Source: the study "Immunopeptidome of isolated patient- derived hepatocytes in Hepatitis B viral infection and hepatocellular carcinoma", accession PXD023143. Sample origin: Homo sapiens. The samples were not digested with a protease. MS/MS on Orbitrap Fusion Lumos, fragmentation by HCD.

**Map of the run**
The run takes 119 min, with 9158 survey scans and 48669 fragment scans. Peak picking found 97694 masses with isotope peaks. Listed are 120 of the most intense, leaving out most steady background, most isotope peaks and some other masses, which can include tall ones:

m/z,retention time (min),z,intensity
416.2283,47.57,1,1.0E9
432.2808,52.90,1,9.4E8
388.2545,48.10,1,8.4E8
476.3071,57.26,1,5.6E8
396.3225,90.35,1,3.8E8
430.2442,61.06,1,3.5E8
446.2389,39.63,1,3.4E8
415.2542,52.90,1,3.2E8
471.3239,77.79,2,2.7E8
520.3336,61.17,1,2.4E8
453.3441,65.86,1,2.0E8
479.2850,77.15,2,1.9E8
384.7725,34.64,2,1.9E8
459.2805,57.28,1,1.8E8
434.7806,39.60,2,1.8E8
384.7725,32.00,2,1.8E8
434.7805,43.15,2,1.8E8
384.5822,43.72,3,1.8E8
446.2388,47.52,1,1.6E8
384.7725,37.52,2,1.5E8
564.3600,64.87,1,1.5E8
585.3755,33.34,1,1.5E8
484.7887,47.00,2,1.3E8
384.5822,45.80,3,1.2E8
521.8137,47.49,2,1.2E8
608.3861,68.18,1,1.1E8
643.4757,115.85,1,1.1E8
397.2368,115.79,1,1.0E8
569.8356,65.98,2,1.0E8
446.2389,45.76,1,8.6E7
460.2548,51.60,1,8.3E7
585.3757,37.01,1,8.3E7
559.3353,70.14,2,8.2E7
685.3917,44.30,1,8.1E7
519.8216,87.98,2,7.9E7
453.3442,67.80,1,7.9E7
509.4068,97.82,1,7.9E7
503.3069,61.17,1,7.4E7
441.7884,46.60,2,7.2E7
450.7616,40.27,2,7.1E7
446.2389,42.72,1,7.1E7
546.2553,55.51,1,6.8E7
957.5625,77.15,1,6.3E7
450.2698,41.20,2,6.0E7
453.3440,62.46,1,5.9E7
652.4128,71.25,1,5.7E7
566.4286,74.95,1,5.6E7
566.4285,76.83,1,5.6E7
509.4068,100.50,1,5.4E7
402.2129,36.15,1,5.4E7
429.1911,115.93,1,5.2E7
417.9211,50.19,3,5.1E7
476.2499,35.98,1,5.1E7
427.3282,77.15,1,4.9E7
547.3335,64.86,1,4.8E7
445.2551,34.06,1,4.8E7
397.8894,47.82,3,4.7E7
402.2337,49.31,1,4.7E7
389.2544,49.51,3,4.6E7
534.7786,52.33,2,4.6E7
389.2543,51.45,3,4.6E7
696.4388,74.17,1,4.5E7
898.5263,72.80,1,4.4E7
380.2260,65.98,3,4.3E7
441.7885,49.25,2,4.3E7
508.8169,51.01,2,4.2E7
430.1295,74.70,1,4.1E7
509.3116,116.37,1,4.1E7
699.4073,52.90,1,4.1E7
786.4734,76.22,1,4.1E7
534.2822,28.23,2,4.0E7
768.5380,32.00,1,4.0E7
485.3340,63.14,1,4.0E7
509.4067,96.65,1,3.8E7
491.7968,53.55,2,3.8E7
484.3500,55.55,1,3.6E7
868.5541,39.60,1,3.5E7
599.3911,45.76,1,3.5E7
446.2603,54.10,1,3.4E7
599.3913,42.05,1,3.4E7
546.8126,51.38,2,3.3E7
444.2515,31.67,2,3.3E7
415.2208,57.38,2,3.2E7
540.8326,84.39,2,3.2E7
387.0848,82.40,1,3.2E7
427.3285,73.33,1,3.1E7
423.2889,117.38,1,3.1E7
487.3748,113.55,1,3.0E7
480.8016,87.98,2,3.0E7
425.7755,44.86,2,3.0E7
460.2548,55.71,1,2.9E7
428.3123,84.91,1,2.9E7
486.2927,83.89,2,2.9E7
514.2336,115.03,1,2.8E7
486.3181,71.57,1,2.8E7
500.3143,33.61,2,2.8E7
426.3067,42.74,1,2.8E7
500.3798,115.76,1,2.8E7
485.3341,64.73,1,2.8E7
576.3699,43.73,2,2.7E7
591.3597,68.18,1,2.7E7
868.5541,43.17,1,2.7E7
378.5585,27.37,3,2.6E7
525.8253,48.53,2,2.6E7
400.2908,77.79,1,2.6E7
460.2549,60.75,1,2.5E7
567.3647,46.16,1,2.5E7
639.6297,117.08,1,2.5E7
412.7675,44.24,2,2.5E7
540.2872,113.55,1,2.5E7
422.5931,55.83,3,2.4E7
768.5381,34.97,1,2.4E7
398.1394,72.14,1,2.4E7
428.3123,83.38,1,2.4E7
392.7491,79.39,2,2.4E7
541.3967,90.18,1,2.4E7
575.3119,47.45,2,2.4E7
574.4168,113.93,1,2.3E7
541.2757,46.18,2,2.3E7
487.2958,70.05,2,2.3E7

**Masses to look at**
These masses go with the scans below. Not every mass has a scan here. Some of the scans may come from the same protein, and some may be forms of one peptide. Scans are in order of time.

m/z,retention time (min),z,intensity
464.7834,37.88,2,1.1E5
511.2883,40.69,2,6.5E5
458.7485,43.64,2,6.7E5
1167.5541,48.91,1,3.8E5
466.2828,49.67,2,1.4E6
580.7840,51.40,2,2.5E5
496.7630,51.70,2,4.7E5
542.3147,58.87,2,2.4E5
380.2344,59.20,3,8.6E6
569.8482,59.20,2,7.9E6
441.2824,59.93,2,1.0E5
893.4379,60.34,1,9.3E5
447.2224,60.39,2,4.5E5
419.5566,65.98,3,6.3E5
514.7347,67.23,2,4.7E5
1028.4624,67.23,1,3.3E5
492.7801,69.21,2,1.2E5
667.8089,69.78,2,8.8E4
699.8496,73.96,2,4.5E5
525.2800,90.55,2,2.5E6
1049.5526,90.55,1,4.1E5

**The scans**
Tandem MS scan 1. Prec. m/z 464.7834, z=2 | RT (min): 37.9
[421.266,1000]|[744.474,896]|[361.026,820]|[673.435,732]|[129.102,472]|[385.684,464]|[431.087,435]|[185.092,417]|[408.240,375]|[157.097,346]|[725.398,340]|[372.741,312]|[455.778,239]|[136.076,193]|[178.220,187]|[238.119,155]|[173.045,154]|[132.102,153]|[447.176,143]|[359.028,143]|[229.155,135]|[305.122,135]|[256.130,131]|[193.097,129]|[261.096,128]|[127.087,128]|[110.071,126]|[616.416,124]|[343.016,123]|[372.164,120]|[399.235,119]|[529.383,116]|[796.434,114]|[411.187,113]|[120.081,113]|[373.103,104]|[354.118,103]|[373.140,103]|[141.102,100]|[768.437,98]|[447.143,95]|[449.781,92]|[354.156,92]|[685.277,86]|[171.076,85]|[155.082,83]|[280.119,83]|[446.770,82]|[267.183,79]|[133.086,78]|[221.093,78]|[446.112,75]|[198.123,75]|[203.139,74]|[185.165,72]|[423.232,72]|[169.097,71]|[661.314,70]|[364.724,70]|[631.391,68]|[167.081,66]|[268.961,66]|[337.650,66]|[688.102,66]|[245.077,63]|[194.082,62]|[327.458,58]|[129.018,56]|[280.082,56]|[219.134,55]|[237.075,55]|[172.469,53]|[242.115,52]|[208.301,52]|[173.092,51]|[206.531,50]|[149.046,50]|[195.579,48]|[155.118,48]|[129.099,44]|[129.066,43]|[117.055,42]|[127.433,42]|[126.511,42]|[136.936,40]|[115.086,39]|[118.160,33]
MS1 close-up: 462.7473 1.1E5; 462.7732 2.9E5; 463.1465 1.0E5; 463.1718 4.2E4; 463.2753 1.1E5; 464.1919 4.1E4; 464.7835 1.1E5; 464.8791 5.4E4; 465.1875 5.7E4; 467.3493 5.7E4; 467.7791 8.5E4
Interpretation: SPAGSKLRL (0.95)
Source protein: Laminin subunit alpha-5 (LAMA5, O15230)
Interpreted peaks:
ion	m/z
y(1)	132.102
a(2)	157.097
b(2)-H2O	167.081
b(2)	185.092
b(3)-H2O	238.119
b(3)	256.130
y(7)²⁺	372.741
b(8)²⁺	399.235
y(8)²⁺	421.266
p-H2O²⁺	455.778
y(4)	529.383
y(5)	616.416
y(6)	673.435
y(7)	744.474

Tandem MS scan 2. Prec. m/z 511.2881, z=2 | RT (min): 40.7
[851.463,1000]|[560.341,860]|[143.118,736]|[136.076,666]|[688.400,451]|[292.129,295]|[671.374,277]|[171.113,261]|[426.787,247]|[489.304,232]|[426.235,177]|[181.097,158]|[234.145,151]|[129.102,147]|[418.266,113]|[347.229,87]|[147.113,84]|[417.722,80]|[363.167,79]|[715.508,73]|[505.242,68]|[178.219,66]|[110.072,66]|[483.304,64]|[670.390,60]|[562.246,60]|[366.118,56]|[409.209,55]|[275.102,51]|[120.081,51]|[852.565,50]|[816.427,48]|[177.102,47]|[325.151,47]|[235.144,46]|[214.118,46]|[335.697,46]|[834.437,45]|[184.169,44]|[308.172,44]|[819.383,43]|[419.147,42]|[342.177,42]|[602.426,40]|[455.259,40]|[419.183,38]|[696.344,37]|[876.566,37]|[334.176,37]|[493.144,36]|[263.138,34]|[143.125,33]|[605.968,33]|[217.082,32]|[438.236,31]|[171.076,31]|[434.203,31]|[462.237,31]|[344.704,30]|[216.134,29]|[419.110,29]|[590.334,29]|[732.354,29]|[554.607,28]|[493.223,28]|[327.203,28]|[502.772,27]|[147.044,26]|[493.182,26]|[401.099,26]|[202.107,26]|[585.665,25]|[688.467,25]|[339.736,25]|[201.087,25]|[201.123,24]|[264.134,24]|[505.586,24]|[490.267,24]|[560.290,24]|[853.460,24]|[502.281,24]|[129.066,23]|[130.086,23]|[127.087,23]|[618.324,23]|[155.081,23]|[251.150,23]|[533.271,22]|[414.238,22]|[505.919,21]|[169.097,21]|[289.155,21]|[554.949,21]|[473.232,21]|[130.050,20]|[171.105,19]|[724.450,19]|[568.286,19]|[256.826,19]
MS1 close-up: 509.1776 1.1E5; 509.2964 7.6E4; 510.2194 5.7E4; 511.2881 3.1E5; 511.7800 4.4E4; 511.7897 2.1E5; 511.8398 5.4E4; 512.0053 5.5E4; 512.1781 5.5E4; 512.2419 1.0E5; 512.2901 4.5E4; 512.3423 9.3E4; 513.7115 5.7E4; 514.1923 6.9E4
Interpretation: AVYQAAALSK (0.99)
Source protein: Hypoxia up-regulated protein 1 (HYOU1, Q9Y4L1)
Interpreted peaks:
ion	m/z
y(1)-H2O	129.102
y(1)-NH3	130.086
imm(Y)	136.076
a(2)	143.118
y(1)	147.113
b(2)	171.113
int LS	201.123
int AAA	214.118
y(2)-H2O	216.134
y(2)	234.145
int VY-CO	235.144
int VY	263.138
int YQ-CO	264.134
int YQ	292.129
int AAAL	327.203
b(3)	334.176
y(7)-H2O²⁺	335.697
int QAAA	342.177
y(7)²⁺	344.704
y(3)	347.229
int YQA	363.167
y(8)-NH3²⁺	417.722
y(4)	418.266
y(8)²⁺	426.235
int YQAA	434.203
b(4)	462.237
y(5)	489.304
p-H2O²⁺	502.281
p-NH3²⁺	502.772
b(5)	533.271
y(6)	560.341
y(7)-H2O	670.390
y(7)-NH3	671.374
y(7)	688.400
y(8)-NH3	834.437
y(8)	851.463

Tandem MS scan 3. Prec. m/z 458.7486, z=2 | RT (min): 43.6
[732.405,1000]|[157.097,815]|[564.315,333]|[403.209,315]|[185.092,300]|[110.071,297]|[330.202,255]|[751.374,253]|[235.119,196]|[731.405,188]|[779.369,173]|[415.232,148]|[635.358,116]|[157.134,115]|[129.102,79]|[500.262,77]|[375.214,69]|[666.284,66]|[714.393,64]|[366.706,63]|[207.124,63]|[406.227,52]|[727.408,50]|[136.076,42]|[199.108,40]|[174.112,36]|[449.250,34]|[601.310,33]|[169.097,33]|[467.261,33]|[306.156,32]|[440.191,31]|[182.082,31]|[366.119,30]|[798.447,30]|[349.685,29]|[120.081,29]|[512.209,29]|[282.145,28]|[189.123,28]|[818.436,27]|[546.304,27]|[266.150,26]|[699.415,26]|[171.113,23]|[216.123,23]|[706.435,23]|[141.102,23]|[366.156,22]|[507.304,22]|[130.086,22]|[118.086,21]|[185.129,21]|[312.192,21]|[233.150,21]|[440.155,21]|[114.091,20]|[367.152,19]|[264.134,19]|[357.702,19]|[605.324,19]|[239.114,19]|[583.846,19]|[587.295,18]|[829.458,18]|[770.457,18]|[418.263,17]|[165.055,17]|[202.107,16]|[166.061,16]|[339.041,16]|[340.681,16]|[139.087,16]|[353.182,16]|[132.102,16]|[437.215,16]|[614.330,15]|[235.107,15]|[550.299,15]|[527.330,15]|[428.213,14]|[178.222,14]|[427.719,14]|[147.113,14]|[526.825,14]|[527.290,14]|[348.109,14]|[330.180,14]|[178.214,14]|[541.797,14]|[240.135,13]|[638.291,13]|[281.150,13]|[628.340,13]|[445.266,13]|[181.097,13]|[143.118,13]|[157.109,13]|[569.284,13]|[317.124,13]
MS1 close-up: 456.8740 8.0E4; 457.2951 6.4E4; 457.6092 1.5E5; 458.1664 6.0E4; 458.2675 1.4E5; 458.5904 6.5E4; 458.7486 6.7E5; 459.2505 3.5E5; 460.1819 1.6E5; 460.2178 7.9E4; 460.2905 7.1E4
Interpretation: SPPAPHPTL (0.99)
Source protein: Scaffold protein ILK (ILK, Q13418)
Interpreted peaks:
ion	m/z
imm(H)	110.071
y(1)-H2O	114.091
y(1)	132.102
int PA-CO	141.102
a(2)	157.097
int PA	169.097
int PT-CO	171.113
int PT-H2O	181.097
b(2)	185.092
int PT	199.108
int PH-CO	207.124
y(2)	233.150
int PH	235.119
b(3)-H2O	264.134
int PPA	266.150
b(3)	282.145
int APH	306.156
y(3)-H2O	312.192
y(3)	330.202
b(4)	353.182
y(7)-H2O²⁺	357.702
y(7)²⁺	366.706
int PAPH	403.209
y(8)-H2O²⁺	406.227
y(8)²⁺	415.232
y(4)-H2O	449.250
y(4)	467.261
int PPAPH	500.262
y(5)-H2O	546.304
y(5)	564.315
b(6)-H2O	569.284
b(6)	587.295
int PAPHPT	601.310
y(6)	635.358
y(7)-H2O	714.393
y(7)	732.405
y(8)	829.458

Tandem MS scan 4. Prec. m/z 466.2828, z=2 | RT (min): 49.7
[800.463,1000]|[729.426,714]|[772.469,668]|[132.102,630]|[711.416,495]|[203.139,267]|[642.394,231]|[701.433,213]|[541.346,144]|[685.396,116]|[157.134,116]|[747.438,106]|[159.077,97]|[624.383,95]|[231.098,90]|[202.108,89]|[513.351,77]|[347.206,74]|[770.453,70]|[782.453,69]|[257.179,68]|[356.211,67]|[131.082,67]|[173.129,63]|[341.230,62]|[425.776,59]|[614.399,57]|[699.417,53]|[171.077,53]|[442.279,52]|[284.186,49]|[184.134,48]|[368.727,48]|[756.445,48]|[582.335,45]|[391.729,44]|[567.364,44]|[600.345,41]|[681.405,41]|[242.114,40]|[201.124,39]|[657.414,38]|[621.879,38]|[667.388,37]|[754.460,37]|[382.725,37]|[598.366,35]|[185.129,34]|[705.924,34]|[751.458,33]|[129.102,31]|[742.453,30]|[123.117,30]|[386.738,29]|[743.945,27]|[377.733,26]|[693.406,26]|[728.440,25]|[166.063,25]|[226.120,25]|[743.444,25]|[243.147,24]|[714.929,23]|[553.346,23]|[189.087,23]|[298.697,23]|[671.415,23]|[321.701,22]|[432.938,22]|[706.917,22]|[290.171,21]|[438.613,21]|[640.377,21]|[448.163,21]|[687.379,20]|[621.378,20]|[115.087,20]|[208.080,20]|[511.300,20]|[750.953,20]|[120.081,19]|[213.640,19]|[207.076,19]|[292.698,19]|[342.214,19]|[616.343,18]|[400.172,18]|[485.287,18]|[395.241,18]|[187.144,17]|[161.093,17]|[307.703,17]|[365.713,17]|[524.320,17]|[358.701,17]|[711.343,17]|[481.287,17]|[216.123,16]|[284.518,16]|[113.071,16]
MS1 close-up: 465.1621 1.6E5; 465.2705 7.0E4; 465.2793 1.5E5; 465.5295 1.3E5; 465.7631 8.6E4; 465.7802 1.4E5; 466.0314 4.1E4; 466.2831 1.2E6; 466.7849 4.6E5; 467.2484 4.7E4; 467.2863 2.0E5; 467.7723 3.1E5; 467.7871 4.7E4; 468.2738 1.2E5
Interpretation: AIRTVTSAL (0.99)
Source protein: EH domain-containing protein 2 (EHD2, Q9NZN4)
Interpreted peaks:
ion	m/z
int SA-CO	131.082
y(1)	132.102
a(2)	157.134
int SA	159.077
int TS-CO	161.093
int TS-H2O	171.077
int TV-CO	173.129
b(2)	185.129
int TS	189.087
int TV	201.124
y(2)	203.139
y(3)	290.171
b(6)²⁺	321.701
b(3)	341.230
b(7)-H2O²⁺	356.211
y(7)-NH3²⁺	365.713
b(8)-H2O²⁺	391.729
b(4)	442.279
a(5)	513.351
b(5)-NH3	524.320
b(5)	541.346
a(6)	614.399
b(6)-H2O	624.383
b(6)	642.394
a(7)	701.433
b(7)-H2O	711.416
b(7)	729.426
y(7)	747.438
a(8)	772.469
b(8)-H2O	782.453
b(8)	800.463

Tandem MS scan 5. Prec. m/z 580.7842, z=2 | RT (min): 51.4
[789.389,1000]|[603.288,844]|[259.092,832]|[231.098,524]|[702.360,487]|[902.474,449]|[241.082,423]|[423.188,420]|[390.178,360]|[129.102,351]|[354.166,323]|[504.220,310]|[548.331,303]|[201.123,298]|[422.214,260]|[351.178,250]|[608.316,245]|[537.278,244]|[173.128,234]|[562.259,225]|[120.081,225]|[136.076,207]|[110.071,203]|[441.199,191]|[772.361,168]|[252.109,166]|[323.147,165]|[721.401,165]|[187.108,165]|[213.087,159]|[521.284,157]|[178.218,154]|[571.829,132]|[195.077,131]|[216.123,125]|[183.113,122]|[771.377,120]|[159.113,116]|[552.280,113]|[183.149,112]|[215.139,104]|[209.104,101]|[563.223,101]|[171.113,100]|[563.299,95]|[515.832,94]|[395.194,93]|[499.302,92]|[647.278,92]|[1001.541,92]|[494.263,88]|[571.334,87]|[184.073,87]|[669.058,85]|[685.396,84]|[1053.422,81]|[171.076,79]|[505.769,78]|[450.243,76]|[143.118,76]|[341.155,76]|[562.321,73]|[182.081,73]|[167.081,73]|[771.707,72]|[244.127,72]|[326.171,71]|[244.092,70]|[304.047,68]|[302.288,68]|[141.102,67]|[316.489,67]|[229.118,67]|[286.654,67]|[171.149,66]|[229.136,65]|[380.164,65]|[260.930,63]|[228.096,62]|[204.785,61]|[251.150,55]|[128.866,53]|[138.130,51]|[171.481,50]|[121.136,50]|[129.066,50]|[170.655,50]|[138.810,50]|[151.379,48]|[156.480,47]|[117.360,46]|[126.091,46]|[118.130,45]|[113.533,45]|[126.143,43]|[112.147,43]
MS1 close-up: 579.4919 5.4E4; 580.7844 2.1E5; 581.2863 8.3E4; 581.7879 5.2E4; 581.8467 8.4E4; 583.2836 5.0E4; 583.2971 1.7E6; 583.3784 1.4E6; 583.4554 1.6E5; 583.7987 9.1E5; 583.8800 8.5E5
Interpretation: EELSVVNHAY (0.99)
Source protein: Aldehyde oxidase (AOX1, Q06278)
Interpreted peaks:
ion	m/z
imm(H)	110.071
imm(Y)	136.076
int SV-CO	159.113
int LS-CO	173.128
y(1)	182.081
int LS-H2O	183.113
int SV	187.108
int LS	201.123
int HA	209.104
a(2)	231.098
b(2)-H2O	241.082
int NH	252.109
b(2)	259.092
int NHA	323.147
int VNH	351.178
b(3)-H2O	354.166
y(3)	390.178
y(7)²⁺	395.194
int VNHA	422.214
b(4)-H2O	441.199
int VVNH	450.243
y(4)	504.220
y(5)	603.288
y(6)	702.360
y(7)-NH3	772.361
y(7)	789.389
y(8)	902.474

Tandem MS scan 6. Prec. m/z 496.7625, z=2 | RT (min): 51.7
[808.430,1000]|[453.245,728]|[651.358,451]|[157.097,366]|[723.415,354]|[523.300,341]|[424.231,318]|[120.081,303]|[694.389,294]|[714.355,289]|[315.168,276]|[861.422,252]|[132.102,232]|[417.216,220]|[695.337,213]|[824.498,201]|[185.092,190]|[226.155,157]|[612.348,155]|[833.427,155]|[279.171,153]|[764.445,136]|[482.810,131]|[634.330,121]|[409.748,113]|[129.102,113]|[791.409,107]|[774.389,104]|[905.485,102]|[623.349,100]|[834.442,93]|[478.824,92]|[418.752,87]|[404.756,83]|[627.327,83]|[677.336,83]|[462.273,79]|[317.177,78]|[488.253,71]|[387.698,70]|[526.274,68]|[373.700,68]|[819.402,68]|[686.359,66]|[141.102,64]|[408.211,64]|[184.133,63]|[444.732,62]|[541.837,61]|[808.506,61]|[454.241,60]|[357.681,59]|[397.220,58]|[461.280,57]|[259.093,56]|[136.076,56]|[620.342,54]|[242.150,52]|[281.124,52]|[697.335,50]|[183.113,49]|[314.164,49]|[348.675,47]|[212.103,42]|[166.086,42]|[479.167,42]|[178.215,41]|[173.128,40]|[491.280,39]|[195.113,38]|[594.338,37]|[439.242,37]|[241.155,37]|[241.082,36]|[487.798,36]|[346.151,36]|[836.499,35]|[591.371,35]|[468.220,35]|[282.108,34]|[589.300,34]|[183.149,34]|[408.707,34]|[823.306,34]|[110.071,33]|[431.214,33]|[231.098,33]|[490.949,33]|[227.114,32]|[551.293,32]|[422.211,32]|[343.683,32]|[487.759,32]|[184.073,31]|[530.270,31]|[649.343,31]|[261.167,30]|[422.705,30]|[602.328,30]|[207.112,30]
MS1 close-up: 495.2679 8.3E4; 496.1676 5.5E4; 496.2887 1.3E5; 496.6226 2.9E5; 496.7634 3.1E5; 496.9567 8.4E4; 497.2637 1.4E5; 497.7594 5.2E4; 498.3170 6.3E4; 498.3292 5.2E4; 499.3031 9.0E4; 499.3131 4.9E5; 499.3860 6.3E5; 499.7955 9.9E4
Interpretation: SPNARTSFL (0.99)
Source protein: Protein bicaudal C homolog 1 (BICC1, Q9H694)
Interpreted peaks:
ion	m/z
imm(F)	120.081
y(1)	132.102
a(2)	157.097
b(2)	185.092
int PN	212.103
y(2)	279.171
b(3)-H2O	281.124
b(3)-NH3	282.108
b(6)²⁺	314.164
b(7)-H2O²⁺	348.675
b(7)²⁺	357.681
b(8)-H2O²⁺	422.211
b(8)-NH3²⁺	422.705
b(8)²⁺	431.214
int PNAR	439.242
y(8)-NH3²⁺	444.732
y(8)²⁺	453.245
p-H2O²⁺	487.759
p-NH3²⁺	488.253
b(5)	526.274
y(5)	623.349
b(6)	627.327
a(7)	686.359
y(6)	694.389
b(7)	714.355
y(7)-NH3	791.409
y(7)	808.430
a(8)	833.427
b(8)	861.422
y(8)	905.485

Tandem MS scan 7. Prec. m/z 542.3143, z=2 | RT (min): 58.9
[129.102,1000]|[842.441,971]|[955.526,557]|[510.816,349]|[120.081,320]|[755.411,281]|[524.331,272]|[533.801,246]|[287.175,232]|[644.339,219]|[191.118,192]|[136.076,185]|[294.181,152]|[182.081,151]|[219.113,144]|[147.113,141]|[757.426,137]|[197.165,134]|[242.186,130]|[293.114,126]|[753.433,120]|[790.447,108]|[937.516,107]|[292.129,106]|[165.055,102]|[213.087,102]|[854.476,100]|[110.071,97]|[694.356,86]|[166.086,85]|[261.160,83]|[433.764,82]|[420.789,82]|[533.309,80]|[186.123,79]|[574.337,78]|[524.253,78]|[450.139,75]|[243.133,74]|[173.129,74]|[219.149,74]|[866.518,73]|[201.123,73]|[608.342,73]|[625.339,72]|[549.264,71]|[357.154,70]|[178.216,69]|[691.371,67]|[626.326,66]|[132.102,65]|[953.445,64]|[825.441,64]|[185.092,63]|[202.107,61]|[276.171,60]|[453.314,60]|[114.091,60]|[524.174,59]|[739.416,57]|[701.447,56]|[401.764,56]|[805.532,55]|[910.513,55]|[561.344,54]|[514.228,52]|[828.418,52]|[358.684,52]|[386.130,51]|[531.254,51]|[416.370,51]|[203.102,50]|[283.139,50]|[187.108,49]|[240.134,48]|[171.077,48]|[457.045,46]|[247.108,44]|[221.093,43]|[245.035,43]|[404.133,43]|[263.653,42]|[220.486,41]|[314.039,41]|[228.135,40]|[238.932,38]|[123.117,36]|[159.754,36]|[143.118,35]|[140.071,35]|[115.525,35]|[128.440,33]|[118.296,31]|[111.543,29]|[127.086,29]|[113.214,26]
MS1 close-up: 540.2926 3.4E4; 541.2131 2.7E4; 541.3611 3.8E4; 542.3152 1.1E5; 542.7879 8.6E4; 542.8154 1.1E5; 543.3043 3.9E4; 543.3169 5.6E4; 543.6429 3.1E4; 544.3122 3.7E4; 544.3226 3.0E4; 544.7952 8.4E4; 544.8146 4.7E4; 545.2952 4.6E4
Interpretation: KLSFSQVFK (0.99)
Source protein: Anaphase-promoting complex subunit 5 (ANAPC5, Q9UJX4)
Interpreted peaks:
ion	m/z
imm(F)	120.081
y(1)-H2O	129.102
y(1)	147.113
b(2)	242.186
y(4)²⁺	261.160
y(2)-H2O	276.171
y(2)	294.181
p-H2O²⁺	533.309
p-NH3²⁺	533.801
y(5)	608.342
y(6)	755.411
b(7)	790.447
y(7)	842.441
b(8)	937.516
y(8)	955.526

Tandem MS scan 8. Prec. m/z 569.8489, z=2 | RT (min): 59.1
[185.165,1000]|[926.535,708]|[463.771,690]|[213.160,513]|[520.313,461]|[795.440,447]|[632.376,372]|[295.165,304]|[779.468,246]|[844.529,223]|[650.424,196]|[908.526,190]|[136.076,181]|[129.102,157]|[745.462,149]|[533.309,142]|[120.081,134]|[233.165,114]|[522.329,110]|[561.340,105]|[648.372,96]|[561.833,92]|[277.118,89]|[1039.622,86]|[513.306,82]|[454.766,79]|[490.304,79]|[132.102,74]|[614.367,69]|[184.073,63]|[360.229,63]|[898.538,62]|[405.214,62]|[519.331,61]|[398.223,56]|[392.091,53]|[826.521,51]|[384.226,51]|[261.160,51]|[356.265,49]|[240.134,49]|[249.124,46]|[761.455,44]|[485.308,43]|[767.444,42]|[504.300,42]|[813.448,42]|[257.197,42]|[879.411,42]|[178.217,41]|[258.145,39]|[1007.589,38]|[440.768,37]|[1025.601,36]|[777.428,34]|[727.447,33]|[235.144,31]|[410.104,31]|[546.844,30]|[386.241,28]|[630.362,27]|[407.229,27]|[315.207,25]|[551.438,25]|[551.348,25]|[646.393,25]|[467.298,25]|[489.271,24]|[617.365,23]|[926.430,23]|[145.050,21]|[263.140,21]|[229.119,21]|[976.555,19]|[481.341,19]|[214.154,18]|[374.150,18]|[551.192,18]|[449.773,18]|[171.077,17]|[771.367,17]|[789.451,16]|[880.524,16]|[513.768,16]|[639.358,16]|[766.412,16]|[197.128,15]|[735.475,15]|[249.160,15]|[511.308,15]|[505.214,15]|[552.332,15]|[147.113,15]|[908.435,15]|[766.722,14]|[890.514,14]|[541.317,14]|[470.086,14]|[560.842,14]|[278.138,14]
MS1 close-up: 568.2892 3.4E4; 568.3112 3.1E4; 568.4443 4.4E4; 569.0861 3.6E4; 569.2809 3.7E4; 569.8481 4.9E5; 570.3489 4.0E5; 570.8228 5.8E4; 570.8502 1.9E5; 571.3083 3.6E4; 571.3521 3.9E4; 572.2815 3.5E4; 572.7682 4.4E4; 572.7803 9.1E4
Interpretation: VLFEKKVYL (0.99)
Source protein: Plasminogen (PLG, P00747)
Interpreted peaks:
ion	m/z
imm(F)	120.081
y(1)	132.102
imm(Y)	136.076
a(2)	185.165
b(2)	213.160
int LF-CO	233.165
int VY-CO	235.144
int EK-H2O	240.134
int FE-CO	249.124
int KK	257.197
int EK	258.145
int LF	261.160
int VY	263.140
int FE	277.118
y(2)	295.165
int KKV	356.265
b(3)	360.229
int EKK	386.241
int FEK	405.214
y(7)-H2O²⁺	454.766
y(7)²⁺	463.771
int EKKV	485.308
b(4)	489.271
b(8)²⁺	504.300
y(8)-H2O²⁺	511.308
int KKVY	519.331
y(8)²⁺	520.313
y(4)	522.329
int FEKK	533.309
p-H2O²⁺	560.842
p-NH3²⁺	561.340
b(5)	617.365
y(5)	650.424
b(6)-H2O	727.447
b(6)	745.462
y(6)-H2O	761.455
y(6)	779.468
b(7)-H2O	826.521
b(7)	844.529
y(7)-H2O	908.526
y(7)	926.535
b(8)	1007.589
y(8)	1039.622

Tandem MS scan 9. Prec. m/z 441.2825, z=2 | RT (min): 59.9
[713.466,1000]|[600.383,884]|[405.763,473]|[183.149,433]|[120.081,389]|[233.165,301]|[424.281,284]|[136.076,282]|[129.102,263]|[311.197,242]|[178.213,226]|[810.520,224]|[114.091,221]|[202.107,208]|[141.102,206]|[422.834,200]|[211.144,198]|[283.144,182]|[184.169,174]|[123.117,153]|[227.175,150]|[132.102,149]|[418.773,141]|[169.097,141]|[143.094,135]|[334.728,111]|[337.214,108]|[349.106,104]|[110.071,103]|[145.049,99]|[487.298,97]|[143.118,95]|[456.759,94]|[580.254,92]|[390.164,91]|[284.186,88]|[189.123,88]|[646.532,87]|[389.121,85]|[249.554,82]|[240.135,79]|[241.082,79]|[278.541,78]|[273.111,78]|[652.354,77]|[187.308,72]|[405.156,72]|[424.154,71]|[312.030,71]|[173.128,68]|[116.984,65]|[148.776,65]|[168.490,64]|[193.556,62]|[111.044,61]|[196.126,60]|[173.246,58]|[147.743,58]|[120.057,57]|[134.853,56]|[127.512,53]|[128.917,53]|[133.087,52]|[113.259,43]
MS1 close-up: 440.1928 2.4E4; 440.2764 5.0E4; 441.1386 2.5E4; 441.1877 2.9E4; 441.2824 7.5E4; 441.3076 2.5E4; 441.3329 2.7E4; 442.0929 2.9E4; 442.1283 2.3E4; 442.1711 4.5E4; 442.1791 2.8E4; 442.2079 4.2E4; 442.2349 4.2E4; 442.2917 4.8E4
Interpretation: APILRAAGL (0.60) / APLAQRLL (0.40)
Source protein: Decreased expression in renal and prostate cancer protein (DERPC, P0CG12), if the peptide is right
Interpreted peaks, taking the likeliest candidate:
ion	m/z
y(1)-H2O	114.091
y(1)	132.102
a(2)	141.102
b(2)	169.097
y(2)	189.123
y(8)²⁺	405.763
y(5)	487.298
y(6)	600.383
y(7)	713.466
y(8)	810.520

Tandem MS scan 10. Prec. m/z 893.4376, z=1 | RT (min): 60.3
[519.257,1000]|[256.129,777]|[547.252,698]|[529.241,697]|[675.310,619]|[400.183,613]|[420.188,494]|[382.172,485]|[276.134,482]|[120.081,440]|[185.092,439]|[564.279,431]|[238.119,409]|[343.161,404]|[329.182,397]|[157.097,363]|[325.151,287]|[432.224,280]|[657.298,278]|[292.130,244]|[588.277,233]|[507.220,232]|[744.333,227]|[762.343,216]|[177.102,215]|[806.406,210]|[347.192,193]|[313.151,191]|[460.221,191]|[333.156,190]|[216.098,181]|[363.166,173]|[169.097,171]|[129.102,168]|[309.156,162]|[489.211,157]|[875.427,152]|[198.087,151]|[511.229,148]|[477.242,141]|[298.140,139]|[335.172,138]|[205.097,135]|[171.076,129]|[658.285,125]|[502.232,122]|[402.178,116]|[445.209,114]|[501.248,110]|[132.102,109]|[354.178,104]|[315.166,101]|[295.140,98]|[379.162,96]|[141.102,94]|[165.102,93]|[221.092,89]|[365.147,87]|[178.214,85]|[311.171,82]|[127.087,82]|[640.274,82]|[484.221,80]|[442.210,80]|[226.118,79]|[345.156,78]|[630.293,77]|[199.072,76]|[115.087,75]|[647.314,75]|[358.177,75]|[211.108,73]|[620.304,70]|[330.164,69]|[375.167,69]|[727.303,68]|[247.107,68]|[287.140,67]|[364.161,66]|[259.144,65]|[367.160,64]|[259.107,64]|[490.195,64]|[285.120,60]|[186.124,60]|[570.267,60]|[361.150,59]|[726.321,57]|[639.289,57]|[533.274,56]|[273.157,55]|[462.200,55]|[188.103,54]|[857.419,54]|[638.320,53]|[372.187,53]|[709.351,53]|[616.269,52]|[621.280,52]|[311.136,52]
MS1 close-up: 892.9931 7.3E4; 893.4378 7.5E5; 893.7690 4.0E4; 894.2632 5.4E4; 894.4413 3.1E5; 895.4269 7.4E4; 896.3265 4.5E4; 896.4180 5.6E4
Interpretation: SPASGFQSL (0.99)
Source protein: Tryptophan 2,3-dioxygenase (TDO2, P48775)
Interpreted peaks:
ion	m/z
imm(F)	120.081
y(1)	132.102
int PA-CO	141.102
a(2)	157.097
int PA	169.097
int GF-CO	177.102
b(2)	185.092
int QS-CO	188.103
int QS-H2O	198.087
int GF	205.097
int QS	216.098
b(3)	256.129
int FQ	276.134
int SGF	292.130
int PASG	313.151
a(4)	315.166
b(4)-H2O	325.151
y(3)-H2O	329.182
int GFQ	333.156
b(4)	343.161
int FQS-H2O	345.156
y(3)	347.192
int FQS	363.166
a(5)	372.187
b(5)-H2O	382.172
b(5)	400.183
int SGFQ	420.188
int PASGF	460.221
a(6)	519.257
b(6)-H2O	529.241
y(5)-H2O	533.274
b(6)	547.252
int PASGFQ	588.277
y(6)-H2O	620.304
y(6)	638.320
a(7)	647.314
b(7)-H2O	657.298
b(7)-NH3	658.285
b(7)	675.310
y(7)	709.351
b(8)-H2O	744.333
b(8)	762.343
y(8)	806.406
p-H2O	875.427

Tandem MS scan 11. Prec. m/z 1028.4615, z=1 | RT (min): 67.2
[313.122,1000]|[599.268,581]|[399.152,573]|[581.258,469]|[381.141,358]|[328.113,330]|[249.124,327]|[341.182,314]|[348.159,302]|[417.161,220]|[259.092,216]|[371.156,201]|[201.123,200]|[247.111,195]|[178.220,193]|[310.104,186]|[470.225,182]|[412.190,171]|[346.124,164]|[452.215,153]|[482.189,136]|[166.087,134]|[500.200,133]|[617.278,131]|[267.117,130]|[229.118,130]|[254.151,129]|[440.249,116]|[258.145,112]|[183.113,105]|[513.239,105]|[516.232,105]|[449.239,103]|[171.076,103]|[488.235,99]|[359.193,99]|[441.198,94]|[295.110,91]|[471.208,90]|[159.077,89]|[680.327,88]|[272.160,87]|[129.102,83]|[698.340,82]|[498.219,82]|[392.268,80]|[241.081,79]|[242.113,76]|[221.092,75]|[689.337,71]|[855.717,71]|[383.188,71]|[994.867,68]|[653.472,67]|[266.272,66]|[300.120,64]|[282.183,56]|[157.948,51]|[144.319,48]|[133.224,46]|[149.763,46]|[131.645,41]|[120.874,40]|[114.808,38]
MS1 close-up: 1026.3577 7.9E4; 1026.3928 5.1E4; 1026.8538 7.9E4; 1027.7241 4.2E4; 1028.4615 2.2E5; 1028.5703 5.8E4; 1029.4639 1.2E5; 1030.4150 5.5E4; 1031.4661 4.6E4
Interpretation: EESAVTVM[Oxidation]F (0.99)
Source protein: Methionine adenosyltransferase 2 subunit beta (MAT2B, Q9NZL9)
Interpreted peaks:
ion	m/z
y(1)	166.087
y(2)-CH4SO	249.124
int AVT-H2O	254.151
int SAV	258.145
b(2)	259.092
int AVT	272.160
y(2)-H2O	295.110
y(2)	313.122
b(3)	346.124
int TVM[Oxidation]	348.159
int SAVT	359.193
b(4)-H2O	399.152
y(3)	412.190
b(4)	417.161
y(4)-CH4SO	449.239
a(5)	488.235
b(5)-H2O	498.219
y(4)	513.239
b(5)	516.232
b(6)-H2O	599.268
b(6)	617.278
b(7)-H2O	698.340

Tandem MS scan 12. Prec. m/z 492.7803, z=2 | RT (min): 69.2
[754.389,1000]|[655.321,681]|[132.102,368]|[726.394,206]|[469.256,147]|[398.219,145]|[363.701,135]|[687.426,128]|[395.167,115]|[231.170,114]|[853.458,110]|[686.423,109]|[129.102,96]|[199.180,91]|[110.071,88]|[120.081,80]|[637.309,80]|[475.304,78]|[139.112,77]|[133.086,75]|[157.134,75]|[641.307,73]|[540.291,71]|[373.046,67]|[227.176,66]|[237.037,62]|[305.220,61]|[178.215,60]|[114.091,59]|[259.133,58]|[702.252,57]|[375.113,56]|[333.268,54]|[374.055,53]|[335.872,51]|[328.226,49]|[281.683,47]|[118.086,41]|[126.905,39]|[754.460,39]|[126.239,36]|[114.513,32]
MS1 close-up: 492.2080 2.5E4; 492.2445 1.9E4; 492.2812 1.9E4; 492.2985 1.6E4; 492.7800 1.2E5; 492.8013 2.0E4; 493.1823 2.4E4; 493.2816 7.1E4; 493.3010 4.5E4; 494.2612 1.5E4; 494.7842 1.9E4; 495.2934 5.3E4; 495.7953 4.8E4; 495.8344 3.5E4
Interpretation: FLHAADVVL (0.99)
Source protein: Butyrophilin subfamily 2 member A2 (BTN2A2, Q8WVV5)
Interpreted peaks:
ion	m/z
imm(H)	110.071
y(1)-H2O	114.091
imm(F)	120.081
y(1)	132.102
y(2)	231.170
int HAAD	395.167
b(3)	398.219
b(4)	469.256
b(5)	540.291
b(6)-H2O	637.309
b(6)	655.321
a(7)	726.394
b(7)	754.389
b(8)	853.458

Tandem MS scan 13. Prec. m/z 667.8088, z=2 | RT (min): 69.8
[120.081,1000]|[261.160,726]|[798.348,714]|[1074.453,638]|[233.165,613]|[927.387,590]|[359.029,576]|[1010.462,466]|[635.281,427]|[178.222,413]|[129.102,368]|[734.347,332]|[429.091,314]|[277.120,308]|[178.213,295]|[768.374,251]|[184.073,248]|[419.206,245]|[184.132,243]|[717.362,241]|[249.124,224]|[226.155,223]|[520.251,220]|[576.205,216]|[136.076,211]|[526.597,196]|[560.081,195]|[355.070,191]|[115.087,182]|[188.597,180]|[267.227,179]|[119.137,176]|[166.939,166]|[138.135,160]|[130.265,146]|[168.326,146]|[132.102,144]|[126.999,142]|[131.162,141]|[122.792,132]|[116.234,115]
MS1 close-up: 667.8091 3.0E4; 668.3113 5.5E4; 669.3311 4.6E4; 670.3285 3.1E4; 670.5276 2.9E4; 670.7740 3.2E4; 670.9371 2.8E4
Interpretation: FLFEYDTPRM[Oxidation] (0.99)
Source protein: P2X purinoceptor 1 (P2RX1, P51575)
Interpreted peaks:
ion	m/z
imm(F)	120.081
imm(Y)	136.076
a(2)	233.165
int FE-CO	249.124
b(2)	261.160
int FE	277.120
y(3)	419.206
y(4)	520.251
y(5)	635.281
y(6)-CH4SO	734.347
y(6)	798.348
y(7)	927.387
y(8)-CH4SO	1010.462
y(8)	1074.453

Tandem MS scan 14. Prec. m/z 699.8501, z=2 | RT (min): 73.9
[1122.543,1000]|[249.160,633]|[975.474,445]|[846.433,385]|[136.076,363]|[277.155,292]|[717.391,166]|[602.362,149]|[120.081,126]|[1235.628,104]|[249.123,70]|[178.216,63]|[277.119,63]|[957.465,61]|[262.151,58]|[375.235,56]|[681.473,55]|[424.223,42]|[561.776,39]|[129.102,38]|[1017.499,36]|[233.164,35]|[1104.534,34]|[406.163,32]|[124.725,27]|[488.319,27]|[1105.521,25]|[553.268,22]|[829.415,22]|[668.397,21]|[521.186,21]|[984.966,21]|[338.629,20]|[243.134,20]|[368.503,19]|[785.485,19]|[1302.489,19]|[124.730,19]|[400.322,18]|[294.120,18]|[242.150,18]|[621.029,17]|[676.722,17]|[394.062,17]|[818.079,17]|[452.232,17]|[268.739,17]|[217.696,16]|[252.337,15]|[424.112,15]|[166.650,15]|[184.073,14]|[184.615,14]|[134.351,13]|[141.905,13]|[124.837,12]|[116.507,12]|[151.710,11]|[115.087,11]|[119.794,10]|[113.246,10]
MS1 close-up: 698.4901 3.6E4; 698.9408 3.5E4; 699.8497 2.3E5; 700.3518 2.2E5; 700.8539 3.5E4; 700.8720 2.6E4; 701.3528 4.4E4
Interpretation: YLFEEDNLLRS (0.99)
Source protein: Matrilin-2 (MATN2, O00339)
Interpreted peaks:
ion	m/z
imm(F)	120.081
imm(Y)	136.076
int FE-CO	249.123
a(2)	249.160
y(2)	262.151
int FE	277.119
b(2)	277.155
y(3)	375.235
int FEE	406.163
b(3)	424.223
y(4)	488.319
int FEED	521.186
b(4)	553.268
y(9)²⁺	561.776
y(5)	602.362
y(6)	717.391
y(7)	846.433
y(8)-H2O	957.465
y(8)	975.474
y(9)-H2O	1104.534
y(9)-NH3	1105.521
y(9)	1122.543
y(10)	1235.628

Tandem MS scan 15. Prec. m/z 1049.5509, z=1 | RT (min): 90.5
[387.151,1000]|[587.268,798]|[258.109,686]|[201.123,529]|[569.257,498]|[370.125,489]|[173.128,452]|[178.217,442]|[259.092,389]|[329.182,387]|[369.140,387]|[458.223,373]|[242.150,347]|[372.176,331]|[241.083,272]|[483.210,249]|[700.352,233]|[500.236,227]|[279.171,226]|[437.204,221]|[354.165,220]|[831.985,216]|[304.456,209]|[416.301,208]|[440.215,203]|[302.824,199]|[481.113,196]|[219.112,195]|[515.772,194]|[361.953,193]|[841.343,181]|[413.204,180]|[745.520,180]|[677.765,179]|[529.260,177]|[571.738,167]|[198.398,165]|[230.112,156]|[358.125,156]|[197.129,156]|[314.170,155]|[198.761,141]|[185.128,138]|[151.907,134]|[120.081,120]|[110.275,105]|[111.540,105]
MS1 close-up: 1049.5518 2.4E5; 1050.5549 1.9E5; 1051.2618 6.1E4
Interpretation: SLQEEIAFL (0.99)
Source protein: Vimentin (VIM, P08670)
Interpreted peaks:
ion	m/z
imm(F)	120.081
a(2)	173.128
b(2)	201.123
y(2)	279.171
int EIA	314.170
b(3)	329.182
int EEI-H2O	354.165
int QEE-H2O	369.140
int EEI	372.176
int QEE	387.151
b(4)-H2O	440.215
b(4)	458.223
int LQEE	500.236
b(5)-H2O	569.257
b(5)	587.268
b(6)	700.352

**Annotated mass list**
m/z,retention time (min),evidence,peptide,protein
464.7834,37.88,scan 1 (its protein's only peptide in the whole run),SPAGSKLRL,LAMA5 (rests on one peptide)
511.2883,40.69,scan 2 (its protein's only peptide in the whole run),AVYQAAALSK,HYOU1 (rests on one peptide)
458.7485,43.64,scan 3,SPPAPHPTL,ILK
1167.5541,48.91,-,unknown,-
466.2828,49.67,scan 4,AIRTVTSAL,EHD2
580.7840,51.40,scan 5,EELSVVNHAY,AOX1
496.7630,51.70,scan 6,SPNARTSFL,BICC1
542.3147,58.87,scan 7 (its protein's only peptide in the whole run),KLSFSQVFK,ANAPC5 (rests on one peptide)
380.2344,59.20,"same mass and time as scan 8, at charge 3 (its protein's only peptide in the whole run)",VLFEKKVYL,PLG (rests on one peptide)
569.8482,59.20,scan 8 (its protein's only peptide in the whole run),VLFEKKVYL,PLG (rests on one peptide)
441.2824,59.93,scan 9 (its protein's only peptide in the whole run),APILRAAGL (uncertain),"DERPC, if the peptide is right (rests on one peptide)"
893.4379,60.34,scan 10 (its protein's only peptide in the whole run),SPASGFQSL,TDO2 (rests on one peptide)
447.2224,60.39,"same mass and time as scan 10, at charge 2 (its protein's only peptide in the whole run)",SPASGFQSL,TDO2 (rests on one peptide)
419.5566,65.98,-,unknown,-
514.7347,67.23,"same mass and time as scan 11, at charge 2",EESAVTVM[Oxidation]F,MAT2B
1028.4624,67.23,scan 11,EESAVTVM[Oxidation]F,MAT2B
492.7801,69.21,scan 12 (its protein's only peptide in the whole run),FLHAADVVL,BTN2A2 (rests on one peptide)
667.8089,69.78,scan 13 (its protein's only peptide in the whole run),FLFEYDTPRM[Oxidation],P2RX1 (rests on one peptide)
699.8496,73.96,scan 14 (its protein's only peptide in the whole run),YLFEEDNLLRS,MATN2 (rests on one peptide)
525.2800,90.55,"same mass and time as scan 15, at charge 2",SLQEEIAFL,VIM
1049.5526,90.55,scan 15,SLQEEIAFL,VIM